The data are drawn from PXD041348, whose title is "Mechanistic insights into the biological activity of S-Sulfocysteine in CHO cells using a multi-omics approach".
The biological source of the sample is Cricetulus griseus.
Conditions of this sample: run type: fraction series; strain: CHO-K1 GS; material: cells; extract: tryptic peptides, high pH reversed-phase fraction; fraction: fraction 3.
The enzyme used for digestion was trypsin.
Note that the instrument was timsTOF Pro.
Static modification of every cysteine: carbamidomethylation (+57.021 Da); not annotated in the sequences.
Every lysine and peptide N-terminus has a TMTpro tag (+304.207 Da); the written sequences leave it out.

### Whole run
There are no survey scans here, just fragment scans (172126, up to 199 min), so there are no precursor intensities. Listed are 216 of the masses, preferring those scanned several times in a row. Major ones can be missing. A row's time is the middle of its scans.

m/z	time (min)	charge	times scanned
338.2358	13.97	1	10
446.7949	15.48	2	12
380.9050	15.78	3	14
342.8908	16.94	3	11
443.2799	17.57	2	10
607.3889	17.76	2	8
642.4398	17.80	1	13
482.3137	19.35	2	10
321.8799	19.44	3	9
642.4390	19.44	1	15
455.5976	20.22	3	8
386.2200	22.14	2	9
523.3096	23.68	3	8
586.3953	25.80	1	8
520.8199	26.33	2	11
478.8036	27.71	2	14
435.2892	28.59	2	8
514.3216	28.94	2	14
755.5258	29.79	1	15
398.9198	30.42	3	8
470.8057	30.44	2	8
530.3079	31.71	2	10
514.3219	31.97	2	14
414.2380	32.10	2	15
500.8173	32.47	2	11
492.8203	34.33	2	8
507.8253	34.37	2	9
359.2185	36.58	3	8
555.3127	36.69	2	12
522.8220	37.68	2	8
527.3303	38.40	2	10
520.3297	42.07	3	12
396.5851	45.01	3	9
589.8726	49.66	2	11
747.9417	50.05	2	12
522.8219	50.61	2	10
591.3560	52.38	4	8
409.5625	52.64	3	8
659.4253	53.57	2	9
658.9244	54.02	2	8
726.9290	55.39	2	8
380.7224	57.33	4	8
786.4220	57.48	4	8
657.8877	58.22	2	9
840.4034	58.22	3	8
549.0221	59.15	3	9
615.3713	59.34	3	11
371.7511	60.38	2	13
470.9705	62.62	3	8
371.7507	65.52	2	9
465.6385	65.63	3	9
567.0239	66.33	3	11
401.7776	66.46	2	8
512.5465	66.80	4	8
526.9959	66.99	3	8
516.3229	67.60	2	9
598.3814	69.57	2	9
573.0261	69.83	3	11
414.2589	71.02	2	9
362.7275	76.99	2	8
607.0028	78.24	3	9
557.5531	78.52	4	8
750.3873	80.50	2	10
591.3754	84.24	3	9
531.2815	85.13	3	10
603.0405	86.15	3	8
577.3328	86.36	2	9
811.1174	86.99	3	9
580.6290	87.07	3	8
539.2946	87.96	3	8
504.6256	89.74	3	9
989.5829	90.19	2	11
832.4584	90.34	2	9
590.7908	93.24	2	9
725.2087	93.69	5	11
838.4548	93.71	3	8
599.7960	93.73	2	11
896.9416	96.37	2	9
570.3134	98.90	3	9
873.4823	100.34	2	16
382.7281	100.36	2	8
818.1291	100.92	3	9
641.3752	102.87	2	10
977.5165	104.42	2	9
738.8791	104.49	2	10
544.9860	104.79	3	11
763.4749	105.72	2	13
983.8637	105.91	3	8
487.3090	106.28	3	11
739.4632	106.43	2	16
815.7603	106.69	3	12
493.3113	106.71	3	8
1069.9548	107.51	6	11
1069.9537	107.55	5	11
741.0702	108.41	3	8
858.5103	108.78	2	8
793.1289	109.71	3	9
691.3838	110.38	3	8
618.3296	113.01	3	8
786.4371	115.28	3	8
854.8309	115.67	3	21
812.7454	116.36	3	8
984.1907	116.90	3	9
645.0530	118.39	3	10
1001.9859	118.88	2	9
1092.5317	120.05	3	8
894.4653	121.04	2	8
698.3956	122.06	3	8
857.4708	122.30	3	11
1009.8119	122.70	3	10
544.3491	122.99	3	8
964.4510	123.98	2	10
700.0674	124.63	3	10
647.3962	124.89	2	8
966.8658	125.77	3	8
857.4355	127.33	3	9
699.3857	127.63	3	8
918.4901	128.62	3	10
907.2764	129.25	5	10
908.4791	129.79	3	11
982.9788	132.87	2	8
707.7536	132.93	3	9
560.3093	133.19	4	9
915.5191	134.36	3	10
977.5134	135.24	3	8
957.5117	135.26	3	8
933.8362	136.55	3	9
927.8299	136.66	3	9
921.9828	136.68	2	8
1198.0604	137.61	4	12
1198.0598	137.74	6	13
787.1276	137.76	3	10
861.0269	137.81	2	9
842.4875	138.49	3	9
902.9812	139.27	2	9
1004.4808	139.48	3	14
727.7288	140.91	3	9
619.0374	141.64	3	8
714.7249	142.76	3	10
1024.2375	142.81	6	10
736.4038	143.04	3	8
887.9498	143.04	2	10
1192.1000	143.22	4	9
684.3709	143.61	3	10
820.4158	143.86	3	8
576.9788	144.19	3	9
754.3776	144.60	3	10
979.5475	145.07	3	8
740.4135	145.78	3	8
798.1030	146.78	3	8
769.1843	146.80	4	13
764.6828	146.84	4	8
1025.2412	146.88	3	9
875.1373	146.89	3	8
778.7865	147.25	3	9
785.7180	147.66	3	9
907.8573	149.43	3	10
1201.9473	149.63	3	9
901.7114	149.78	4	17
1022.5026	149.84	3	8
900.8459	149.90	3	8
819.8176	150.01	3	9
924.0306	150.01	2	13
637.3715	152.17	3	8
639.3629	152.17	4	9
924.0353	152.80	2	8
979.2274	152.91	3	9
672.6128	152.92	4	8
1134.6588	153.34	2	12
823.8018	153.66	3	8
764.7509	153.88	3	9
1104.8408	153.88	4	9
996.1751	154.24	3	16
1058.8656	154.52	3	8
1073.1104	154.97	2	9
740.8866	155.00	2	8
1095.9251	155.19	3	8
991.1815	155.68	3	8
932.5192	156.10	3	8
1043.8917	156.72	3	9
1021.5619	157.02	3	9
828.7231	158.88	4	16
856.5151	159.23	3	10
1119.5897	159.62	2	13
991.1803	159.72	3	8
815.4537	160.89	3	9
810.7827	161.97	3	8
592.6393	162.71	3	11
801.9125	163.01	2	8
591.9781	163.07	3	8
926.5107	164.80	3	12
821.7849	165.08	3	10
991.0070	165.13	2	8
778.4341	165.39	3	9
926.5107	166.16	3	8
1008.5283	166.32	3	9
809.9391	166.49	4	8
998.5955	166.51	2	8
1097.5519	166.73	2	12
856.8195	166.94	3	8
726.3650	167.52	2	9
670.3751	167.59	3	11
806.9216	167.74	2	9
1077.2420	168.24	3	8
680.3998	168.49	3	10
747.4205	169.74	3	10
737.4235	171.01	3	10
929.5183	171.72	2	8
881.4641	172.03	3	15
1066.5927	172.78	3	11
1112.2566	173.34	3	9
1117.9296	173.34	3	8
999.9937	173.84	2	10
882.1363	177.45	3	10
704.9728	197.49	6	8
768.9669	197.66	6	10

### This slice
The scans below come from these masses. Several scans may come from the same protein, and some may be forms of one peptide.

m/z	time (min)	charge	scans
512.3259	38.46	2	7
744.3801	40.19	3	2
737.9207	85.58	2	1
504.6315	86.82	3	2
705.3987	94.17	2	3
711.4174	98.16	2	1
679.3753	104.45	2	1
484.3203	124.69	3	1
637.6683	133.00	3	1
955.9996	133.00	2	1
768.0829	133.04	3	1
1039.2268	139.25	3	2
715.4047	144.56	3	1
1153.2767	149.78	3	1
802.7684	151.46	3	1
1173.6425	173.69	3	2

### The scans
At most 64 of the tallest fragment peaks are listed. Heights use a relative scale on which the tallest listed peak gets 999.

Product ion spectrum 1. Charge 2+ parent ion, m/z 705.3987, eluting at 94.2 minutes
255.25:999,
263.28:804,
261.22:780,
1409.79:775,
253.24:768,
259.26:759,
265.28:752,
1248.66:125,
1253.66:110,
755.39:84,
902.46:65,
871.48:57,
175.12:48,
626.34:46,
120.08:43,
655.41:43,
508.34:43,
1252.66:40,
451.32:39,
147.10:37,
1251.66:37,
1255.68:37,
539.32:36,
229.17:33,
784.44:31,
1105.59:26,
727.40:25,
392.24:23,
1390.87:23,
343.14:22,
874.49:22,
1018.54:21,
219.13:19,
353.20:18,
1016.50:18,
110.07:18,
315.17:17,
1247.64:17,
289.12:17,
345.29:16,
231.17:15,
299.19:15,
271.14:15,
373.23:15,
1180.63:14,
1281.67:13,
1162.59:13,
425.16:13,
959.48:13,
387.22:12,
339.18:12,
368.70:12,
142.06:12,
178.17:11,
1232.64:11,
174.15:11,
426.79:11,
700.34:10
Putative peptide: SFSEFGK (90%)
From: Heterogeneous nuclear ribonucleoprotein Q (Hnrnpr, A0A9J7K155)
Marked peaks:
  1409.79 prec
  755.39 b4
  902.46 b5
  871.48 y5
  626.34 b3
  120.08 imm. F
  655.41 y3
  508.34 y2
  451.32 y1
  539.32 b2
  784.44 y4
  392.24 b1
  1018.54 y6
  959.48 b6

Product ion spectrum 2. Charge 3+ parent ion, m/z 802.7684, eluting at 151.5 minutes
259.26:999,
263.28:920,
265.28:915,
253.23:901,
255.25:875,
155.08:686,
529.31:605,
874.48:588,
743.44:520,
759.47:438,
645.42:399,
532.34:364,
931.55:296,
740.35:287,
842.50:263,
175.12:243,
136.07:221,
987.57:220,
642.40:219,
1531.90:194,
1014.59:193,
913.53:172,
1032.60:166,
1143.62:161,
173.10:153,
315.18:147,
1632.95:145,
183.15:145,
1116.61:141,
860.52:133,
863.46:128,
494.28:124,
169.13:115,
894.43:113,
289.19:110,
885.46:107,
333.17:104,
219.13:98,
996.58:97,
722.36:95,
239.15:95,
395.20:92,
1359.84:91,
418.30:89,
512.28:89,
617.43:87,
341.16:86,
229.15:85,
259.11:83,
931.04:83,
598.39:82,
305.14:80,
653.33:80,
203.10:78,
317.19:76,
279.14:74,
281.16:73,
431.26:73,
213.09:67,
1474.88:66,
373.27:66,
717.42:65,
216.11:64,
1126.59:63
Putative peptide: LNINTATEEELMTLPGVTR (99%)
From: Endonuclease/exonuclease/phosphatase family domain-containing protein 1 (Eepd1, G3HTJ3)
Marked peaks:
  529.31 y5
  874.48 y8
  743.44 y7
  759.47 b4
  645.42 b3
  532.34 b2
  931.55 b6
  842.50 b5-H2O
  987.57 y9
  642.40 y6
  1014.59 b7-H2O
  913.53 b6-H2O
  1032.60 b7
  1143.62 b8-H2O
  1116.61 y10
  860.52 b5
  494.28 y9 2+
  418.30 b1
  512.28 y5-NH3
  617.43 a3

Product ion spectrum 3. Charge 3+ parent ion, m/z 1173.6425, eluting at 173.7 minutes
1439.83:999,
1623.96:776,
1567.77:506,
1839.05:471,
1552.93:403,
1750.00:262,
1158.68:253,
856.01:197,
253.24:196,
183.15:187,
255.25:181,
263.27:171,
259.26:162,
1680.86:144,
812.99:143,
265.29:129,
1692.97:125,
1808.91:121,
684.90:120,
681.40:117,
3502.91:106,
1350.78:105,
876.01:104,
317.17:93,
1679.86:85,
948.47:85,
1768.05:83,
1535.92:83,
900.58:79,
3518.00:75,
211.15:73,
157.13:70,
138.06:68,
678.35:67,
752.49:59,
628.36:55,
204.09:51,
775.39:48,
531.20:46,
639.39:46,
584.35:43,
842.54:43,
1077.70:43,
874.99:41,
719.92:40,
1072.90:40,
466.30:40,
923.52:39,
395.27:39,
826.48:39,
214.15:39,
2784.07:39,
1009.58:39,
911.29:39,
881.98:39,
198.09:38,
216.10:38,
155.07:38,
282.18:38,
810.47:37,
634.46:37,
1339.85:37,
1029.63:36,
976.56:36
Putative peptide: ILQQIEEPLALASGALPDWCEQLTSK (99%)
From: E3 ubiquitin-protein ligase (A0A8C2N3Y1)
Marked peaks:
  1439.83 b10
  1623.96 b12
  1567.77 y10
  1839.05 b15
  1552.93 b11
  1750.00 b14-H2O
  1158.68 b7
  1680.86 y11
  1692.97 b13-H2O
  1808.91 y13
  1350.78 b9-H2O
  948.47 y14 2+
  1768.05 b14
  1535.92 b11-NH3
  900.58 b5
  678.35 y8 2+
  752.49 y4
  775.39 y10-H2O 2+
  639.39 y3
  466.30 PLALA internal
  395.27 PLAL internal
  1009.58 y6
  198.09 ASG-H2O internal
  216.10 ASG internal
  282.18 PLA internal
  1029.63 b6

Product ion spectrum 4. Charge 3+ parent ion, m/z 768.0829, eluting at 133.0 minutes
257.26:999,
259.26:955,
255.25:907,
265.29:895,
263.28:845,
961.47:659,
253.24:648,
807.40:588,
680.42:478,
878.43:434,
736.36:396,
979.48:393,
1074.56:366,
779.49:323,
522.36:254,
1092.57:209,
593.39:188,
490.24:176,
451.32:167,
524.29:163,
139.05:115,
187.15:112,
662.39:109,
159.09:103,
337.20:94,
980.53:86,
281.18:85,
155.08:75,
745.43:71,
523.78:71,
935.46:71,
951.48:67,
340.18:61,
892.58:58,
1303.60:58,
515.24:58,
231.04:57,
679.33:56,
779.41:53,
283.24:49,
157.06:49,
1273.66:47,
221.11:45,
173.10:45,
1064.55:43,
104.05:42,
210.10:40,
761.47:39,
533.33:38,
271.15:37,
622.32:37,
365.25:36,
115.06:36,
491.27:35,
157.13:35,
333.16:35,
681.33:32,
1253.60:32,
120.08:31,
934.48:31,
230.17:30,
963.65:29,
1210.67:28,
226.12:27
Putative peptide: ADMGGAATICSAIVSAAK (99%)
From: Cytosol aminopeptidase (Lap3, A0A098KXE1)
Marked peaks:
  961.47 b8-H2O
  807.40 b6
  680.42 y4
  878.43 b7
  736.36 b5
  979.48 b8
  1074.56 b9-H2O
  779.49 y5
  522.36 y2
  1092.57 b9
  593.39 y3
  451.32 y1
  662.39 y10 2+
  951.48 a8
  892.58 y6
  679.33 b4
  104.05 imm. M
  761.47 y5-H2O
  622.32 b3
  491.27 b2
  1210.67 y9

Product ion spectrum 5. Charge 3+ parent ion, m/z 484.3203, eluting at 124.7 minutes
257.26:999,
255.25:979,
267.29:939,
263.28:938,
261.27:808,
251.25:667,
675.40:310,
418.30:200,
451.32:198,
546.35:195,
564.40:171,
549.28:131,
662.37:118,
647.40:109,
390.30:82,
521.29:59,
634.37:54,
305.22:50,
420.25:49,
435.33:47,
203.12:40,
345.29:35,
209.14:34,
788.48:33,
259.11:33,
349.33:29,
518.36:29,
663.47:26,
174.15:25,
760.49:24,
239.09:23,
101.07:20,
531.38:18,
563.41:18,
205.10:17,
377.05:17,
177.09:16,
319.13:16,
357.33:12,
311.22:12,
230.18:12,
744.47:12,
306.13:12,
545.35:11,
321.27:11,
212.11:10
Putative peptide: LQELVLK (98%)
From: E3 ubiquitin-protein ligase (A0A8C2N3Y1)
Marked peaks:
  675.40 b3
  418.30 b1
  451.32 y1
  546.35 b2
  564.40 y2
  647.40 a3
  390.30 a1
  305.22 intact tag
  788.48 b4
  518.36 a2
  663.47 y3
  101.07 imm. Q

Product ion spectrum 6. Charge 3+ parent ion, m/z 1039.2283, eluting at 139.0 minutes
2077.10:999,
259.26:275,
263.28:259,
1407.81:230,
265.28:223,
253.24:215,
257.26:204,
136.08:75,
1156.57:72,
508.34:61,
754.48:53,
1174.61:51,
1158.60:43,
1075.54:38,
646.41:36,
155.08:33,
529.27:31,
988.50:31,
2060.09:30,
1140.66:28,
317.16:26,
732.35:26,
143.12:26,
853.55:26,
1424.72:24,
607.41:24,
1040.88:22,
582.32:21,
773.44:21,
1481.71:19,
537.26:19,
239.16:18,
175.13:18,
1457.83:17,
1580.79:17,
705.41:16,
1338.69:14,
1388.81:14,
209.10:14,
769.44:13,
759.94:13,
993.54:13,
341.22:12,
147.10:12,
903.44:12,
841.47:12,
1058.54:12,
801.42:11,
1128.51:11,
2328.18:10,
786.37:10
Putative peptide: YGGPPPDSVYSGVQPGIGTEVFVGK (99%)
From: Heterogeneous nuclear ribonucleoprotein Q (Hnrnpr, A0A9J7K155)
Marked peaks:
  1407.81 y11
  136.08 imm. Y
  508.34 y2
  754.48 y4
  1174.61 b9
  1075.54 b8
  988.50 b7
  1140.66 y8
  853.55 y5
  1424.72 b11
  607.41 y3
  582.32 b3
  1481.71 b12
  1580.79 b13
  759.94 y12-NH3 2+

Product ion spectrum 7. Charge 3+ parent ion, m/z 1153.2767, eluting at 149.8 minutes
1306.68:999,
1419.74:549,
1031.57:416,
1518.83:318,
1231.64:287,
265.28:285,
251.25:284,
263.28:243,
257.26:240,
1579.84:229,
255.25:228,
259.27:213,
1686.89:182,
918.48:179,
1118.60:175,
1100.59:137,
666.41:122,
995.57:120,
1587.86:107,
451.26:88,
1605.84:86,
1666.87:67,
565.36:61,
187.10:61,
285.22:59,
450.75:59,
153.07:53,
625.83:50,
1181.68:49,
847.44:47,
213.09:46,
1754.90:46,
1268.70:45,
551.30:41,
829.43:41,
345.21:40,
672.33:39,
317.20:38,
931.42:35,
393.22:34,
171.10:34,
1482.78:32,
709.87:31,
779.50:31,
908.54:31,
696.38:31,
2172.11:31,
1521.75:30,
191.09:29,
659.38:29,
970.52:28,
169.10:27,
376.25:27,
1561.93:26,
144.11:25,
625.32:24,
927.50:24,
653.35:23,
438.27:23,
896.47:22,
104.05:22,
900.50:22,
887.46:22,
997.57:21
Putative peptide: APGETSAISMGIVSVSSPDVSSVSELTNK (99%)
From: E3 ubiquitin-protein ligase (A0A8C2N3Y1)
Marked peaks:
  1306.68 b11
  1419.74 b12
  1031.57 b8
  1518.83 b13
  1231.64 b10-H2O
  1579.84 y12
  1686.89 b15-H2O
  918.48 b7
  1118.60 b9
  1100.59 b9-H2O
  666.41 y3
  995.57 y6
  1587.86 b14-H2O
  1605.84 b14
  1666.87 y13
  565.36 y2
  1181.68 y8
  847.44 b6
  1268.70 y9
  829.43 b6-H2O
  1482.78 y11
  779.50 y4
  908.54 y5
  2172.11 b20-H2O
  659.38 b4
  970.52 y16 2+
  376.25 b1
  104.05 imm. M

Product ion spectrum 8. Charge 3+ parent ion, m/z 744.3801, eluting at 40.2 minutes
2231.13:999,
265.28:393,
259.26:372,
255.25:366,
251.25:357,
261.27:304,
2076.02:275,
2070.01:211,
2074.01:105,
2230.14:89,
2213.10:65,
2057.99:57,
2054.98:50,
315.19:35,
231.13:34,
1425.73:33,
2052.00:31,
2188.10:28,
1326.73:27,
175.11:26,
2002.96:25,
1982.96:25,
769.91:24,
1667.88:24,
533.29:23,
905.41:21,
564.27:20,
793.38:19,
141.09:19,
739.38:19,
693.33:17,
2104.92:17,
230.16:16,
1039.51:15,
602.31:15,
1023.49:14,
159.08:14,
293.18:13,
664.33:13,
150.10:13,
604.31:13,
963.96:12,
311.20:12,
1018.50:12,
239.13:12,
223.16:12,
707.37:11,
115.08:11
Putative peptide: NNCPDKTSAAAGSSSR (90%)
From: E3 ubiquitin-protein ligase (A0A8C2N3Y1)
Marked peaks:
  2231.13 prec
  1326.73 y11
  769.91 y13 2+
  1667.88 b10
  533.29 b2
  905.41 b5
  564.27 y6
  793.38 y9
  693.33 b3

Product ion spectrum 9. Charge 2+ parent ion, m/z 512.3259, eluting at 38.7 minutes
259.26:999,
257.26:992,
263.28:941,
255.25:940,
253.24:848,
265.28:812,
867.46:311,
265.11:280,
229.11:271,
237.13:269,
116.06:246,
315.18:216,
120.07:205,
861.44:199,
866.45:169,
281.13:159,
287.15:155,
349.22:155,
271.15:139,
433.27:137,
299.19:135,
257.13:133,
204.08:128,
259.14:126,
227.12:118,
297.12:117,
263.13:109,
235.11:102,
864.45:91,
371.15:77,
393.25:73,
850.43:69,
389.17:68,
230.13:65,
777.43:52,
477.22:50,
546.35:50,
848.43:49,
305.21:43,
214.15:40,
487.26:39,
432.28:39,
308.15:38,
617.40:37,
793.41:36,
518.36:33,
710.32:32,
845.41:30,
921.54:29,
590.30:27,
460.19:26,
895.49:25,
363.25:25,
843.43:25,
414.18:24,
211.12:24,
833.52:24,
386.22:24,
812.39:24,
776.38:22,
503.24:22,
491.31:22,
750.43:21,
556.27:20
Putative peptide: no confident match

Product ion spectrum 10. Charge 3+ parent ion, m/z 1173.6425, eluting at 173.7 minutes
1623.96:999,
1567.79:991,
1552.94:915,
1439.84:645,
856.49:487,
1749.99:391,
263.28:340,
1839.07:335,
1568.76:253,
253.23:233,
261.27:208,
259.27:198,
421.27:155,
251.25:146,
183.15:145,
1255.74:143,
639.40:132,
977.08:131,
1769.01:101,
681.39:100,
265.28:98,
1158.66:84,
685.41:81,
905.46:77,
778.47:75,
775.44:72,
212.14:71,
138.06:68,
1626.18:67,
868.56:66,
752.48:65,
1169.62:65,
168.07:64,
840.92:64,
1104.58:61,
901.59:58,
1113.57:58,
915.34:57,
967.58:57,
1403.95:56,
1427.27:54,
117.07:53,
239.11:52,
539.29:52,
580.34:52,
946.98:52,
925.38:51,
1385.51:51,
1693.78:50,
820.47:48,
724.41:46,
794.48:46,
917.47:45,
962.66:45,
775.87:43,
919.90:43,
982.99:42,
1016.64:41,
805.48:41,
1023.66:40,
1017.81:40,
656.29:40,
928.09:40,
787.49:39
Same precursor as scan 3 and at about the same time. The peaks in common include scan 3's b7, b10, b11, b12, b15, y3, y4 and y10.
Putative peptide: ILQQIEEPLALASGALPDWCEQLTSK (90%)
From: E3 ubiquitin-protein ligase (A0A8C2N3Y1)
Marked peaks:
  1623.96 b12
  1567.79 y10
  1552.94 b11
  1439.84 b10
  1749.99 b14-H2O
  1839.07 b15
  1255.74 b8
  639.40 y3
  1158.66 b7
  752.48 y4
  1169.62 y7
  840.92 y11 2+
  775.87 y10-NH3 2+
  787.49 b4

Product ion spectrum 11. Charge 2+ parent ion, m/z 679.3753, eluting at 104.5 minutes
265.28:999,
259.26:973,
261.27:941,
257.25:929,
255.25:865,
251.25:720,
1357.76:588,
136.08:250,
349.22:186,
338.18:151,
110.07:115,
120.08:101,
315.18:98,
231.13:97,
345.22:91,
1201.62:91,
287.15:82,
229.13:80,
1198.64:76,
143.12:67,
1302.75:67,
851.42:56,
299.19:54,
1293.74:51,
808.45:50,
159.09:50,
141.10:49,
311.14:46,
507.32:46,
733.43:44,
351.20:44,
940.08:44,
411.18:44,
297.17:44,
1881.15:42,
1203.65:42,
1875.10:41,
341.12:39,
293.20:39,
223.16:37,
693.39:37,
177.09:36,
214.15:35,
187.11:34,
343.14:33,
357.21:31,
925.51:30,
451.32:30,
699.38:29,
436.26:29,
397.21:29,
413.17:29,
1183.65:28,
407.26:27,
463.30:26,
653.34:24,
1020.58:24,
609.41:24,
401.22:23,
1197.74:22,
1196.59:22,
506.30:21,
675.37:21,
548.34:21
Putative peptide: MAVSIVDYR (90%)
From: Endonuclease/exonuclease/phosphatase family domain-containing protein 1 (Eepd1, G3HTJ3)
Marked peaks:
  136.08 imm. Y
  338.18 y2
  693.39 b4
  436.26 b1
  1183.65 b8
  1020.58 b7
  675.37 b4-H2O

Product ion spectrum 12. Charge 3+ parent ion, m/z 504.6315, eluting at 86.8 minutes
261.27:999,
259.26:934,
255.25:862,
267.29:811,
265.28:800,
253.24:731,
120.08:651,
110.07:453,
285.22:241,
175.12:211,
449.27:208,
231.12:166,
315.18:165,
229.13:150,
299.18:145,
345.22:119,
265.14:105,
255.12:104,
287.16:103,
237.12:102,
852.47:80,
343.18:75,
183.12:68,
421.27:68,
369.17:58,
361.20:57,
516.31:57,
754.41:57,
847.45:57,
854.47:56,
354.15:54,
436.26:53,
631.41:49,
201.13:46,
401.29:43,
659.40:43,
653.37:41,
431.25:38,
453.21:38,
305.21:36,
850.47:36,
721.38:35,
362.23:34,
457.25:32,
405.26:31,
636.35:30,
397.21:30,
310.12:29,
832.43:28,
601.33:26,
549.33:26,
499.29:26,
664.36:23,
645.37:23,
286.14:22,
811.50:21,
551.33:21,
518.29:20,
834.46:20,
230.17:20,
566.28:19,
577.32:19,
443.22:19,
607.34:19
Putative peptide: GSPLVTHDLLR (90%)
From: E3 ubiquitin-protein ligase (A0A8C2N3Y1)
Marked peaks:
  110.07 imm. H
  175.12 y1
  449.27 b2
  421.27 a2
  516.31 y4
  754.41 y6
  631.41 a4
  401.29 y3
  659.40 b4
  653.37 y5
  431.25 b2-H2O
  305.21 intact tag
  362.23 b1
  636.35 y5-NH3
  499.29 y4-NH3

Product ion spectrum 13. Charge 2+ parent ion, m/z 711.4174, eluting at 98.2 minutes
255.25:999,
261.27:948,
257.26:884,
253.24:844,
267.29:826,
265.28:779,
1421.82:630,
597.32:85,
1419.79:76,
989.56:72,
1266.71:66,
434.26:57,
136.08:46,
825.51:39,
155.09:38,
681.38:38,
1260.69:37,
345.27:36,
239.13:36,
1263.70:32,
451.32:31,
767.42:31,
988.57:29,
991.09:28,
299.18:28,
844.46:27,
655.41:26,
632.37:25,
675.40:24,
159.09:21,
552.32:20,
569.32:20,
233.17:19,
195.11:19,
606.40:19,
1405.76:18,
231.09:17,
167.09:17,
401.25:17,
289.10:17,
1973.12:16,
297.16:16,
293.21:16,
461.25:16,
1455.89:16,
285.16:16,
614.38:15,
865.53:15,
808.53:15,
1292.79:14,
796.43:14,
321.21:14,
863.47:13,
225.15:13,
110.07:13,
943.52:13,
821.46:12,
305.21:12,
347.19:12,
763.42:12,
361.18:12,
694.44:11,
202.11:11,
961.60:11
Putative peptide: EYIGGFK (85%)
From: Endonuclease/exonuclease/phosphatase family domain-containing protein 1 (Eepd1, G3HTJ3)
Marked peaks:
  1421.82 prec
  597.32 b2
  434.26 b1
  136.08 imm. Y
  825.51 y5
  451.32 y1
  767.42 b4
  988.57 y6
  655.41 y3
  569.32 a2
  305.21 intact tag

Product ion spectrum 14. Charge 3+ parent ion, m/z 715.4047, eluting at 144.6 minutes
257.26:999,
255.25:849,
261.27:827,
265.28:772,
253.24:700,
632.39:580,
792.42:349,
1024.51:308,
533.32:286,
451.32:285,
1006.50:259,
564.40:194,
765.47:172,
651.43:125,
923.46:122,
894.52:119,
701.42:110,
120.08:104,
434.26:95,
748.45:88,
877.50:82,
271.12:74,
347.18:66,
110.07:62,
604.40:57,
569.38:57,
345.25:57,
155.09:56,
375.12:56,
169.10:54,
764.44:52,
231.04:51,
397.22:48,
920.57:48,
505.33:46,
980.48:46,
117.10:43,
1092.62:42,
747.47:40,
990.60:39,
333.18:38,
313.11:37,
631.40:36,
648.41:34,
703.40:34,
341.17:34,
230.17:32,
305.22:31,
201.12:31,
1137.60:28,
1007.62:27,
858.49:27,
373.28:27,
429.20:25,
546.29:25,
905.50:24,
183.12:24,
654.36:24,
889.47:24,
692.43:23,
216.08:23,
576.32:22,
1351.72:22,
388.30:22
Putative peptide: EVVCMTLLENSIK (99%)
From: Endonuclease/exonuclease/phosphatase family domain-containing protein 1 (Eepd1, G3HTJ3)
Marked peaks:
  632.39 b3
  792.42 b4
  1024.51 b6
  533.32 b2
  451.32 y1
  1006.50 b6-H2O
  564.40 y2
  765.47 y4
  651.43 y3
  923.46 b5
  894.52 y5
  434.26 b1
  748.45 y4-NH3
  877.50 y5-NH3
  604.40 a3
  505.33 a2
  747.47 y4-H2O
  1137.60 b7
  1007.62 y6

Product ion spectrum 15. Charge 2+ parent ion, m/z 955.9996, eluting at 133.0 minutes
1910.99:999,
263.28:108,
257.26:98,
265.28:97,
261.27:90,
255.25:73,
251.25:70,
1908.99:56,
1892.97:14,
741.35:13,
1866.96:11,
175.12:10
Putative peptide: EFCPTILQQLDSR (60%)
From: Metal cation symporter ZIP14 (Slc39a14, A0A8C2MQ63), if the peptide is right
Marked peaks:
  1910.99 prec
  741.35 b3
  175.12 y1

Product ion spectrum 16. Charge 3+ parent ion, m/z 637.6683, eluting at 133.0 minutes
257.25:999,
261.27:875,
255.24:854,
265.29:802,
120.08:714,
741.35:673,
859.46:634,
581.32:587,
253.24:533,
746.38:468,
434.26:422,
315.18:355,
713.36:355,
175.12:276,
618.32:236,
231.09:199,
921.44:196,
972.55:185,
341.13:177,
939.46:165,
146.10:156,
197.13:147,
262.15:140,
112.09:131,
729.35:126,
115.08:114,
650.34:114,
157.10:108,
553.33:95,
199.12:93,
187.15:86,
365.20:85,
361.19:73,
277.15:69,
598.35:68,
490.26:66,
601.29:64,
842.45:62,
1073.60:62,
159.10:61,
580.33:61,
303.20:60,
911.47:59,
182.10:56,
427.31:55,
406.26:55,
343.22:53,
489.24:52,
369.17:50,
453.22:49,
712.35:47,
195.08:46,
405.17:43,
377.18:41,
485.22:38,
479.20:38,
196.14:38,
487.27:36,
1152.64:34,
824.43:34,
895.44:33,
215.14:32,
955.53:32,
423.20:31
Putative peptide: EFCPTILQQLDSR (99%)
From: Metal cation symporter ZIP14 (Slc39a14, A0A8C2MQ63)
Marked peaks:
  120.08 imm. F
  741.35 b3
  859.46 y7
  581.32 b2
  746.38 y6
  434.26 b1
  713.36 a3
  175.12 y1
  618.32 y5
  921.44 b5-H2O
  972.55 y8
  939.46 b5
  262.15 y2
  729.35 y6-NH3
  553.33 a2
  490.26 y4
  601.29 y5-NH3
  842.45 y7-NH3
  1073.60 y9
  911.47 a5
  406.26 a1
  377.18 y3
  1152.64 y10-H2O
  955.53 y8-NH3

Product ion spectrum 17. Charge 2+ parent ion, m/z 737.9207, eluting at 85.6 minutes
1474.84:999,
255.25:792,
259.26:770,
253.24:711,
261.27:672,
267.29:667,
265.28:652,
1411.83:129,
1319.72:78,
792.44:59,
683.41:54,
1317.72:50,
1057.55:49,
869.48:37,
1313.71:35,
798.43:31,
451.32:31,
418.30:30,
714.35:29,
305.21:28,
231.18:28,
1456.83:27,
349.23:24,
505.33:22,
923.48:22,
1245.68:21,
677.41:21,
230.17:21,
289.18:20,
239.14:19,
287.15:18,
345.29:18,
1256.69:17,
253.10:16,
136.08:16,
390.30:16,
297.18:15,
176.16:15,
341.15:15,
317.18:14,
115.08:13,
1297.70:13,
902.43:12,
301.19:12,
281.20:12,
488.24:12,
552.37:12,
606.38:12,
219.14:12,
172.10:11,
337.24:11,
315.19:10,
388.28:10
Putative peptide: LSTADMTK (90%)
From: Cytosol aminopeptidase (Lap3, A0A098KXE1)
Marked peaks:
  1474.84 prec
  792.44 b5
  683.41 y3
  1057.55 y7
  869.48 y5
  798.43 y4
  451.32 y1
  418.30 b1
  305.21 intact tag
  505.33 b2
  923.48 b6
  677.41 b4
  390.30 a1
  552.37 y2
  606.38 b3

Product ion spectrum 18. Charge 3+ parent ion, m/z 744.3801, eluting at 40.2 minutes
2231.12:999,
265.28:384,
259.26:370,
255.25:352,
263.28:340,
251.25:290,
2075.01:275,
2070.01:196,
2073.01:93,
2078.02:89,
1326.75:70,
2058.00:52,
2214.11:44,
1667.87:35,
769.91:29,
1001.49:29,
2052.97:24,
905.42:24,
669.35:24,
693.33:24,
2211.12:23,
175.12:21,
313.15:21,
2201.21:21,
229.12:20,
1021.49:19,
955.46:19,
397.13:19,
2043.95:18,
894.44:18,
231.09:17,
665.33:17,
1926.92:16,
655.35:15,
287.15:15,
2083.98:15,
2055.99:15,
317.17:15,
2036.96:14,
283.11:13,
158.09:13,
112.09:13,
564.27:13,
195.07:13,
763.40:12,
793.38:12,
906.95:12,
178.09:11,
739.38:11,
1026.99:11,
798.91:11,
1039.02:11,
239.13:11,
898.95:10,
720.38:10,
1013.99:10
Same precursor as scan 8 and at about the same time. Recurring here: that scan's b3, b5, b10, y6, y9, y11 and y13 2+.
Putative peptide: NNCPDKTSAAAGSSSR (90%)
From: E3 ubiquitin-protein ligase (A0A8C2N3Y1)
Marked peaks:
  2231.12 prec
  1326.75 y11
  1667.87 b10
  769.91 y13 2+
  905.42 b5
  669.35 b6 2+
  693.33 b3
  175.12 y1
  894.44 y10
  665.33 a3
  655.35 y11-NH3 2+
  112.09 imm. R-NH3
  564.27 y6
  763.40 b8 2+
  793.38 y9
  906.95 y15 2+
  798.91 b9 2+

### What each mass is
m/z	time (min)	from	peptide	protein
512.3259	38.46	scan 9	unlabelled	-
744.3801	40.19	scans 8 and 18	NNCPDKTSAAAGSSSR	E3 ubiquitin-protein ligase (A0A8C2N3Y1)
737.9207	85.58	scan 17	LSTADMTK	Lap3
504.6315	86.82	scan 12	GSPLVTHDLLR	E3 ubiquitin-protein ligase (A0A8C2N3Y1)
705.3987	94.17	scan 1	SFSEFGK	Hnrnpr
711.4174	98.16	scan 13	EYIGGFK	Eepd1
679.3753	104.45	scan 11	MAVSIVDYR	Eepd1
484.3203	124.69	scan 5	LQELVLK	E3 ubiquitin-protein ligase (A0A8C2N3Y1)
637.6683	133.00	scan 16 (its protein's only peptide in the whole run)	EFCPTILQQLDSR	Slc39a14 (rests on one peptide)
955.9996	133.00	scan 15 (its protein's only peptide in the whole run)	EFCPTILQQLDSR (uncertain)	Slc39a14, if the peptide is right (rests on one peptide)
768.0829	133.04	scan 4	ADMGGAATICSAIVSAAK	Lap3
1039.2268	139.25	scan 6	YGGPPPDSVYSGVQPGIGTEVFVGK	Hnrnpr
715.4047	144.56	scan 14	EVVCMTLLENSIK	Eepd1
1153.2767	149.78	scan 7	APGETSAISMGIVSVSSPDVSSVSELTNK	E3 ubiquitin-protein ligase (A0A8C2N3Y1)
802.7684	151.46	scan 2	LNINTATEEELMTLPGVTR	Eepd1
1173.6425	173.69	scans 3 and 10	ILQQIEEPLALASGALPDWCEQLTSK	E3 ubiquitin-protein ligase (A0A8C2N3Y1)

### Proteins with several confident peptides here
- Scans 1 and 6: 2 peptides of Heterogeneous nuclear ribonucleoprotein Q (Hnrnpr, A0A9J7K155). These scans cover residues 147-171 and 363-369 of its 636 residues.
- Scans 2, 11, 13 and 14: 4 peptides of Endonuclease/exonuclease/phosphatase family domain-containing protein 1 (Eepd1, G3HTJ3). These scans cover residues 40-58, 69-75, 157-165 and 283-295 of its 569 residues.
- Scans 3, 5, 7, 8, 10, 12 and 18: 5 peptides of E3 ubiquitin-protein ligase (A0A8C2N3Y1). These scans cover residues 289-299, 1369-1384, 1475-1503, 2048-2073 and 2391-2397 of its 2613 residues.
- Scans 4 and 17: 2 peptides of Cytosol aminopeptidase (Lap3, A0A098KXE1). These scans cover residues 27-34 and 304-321 of its 519 residues.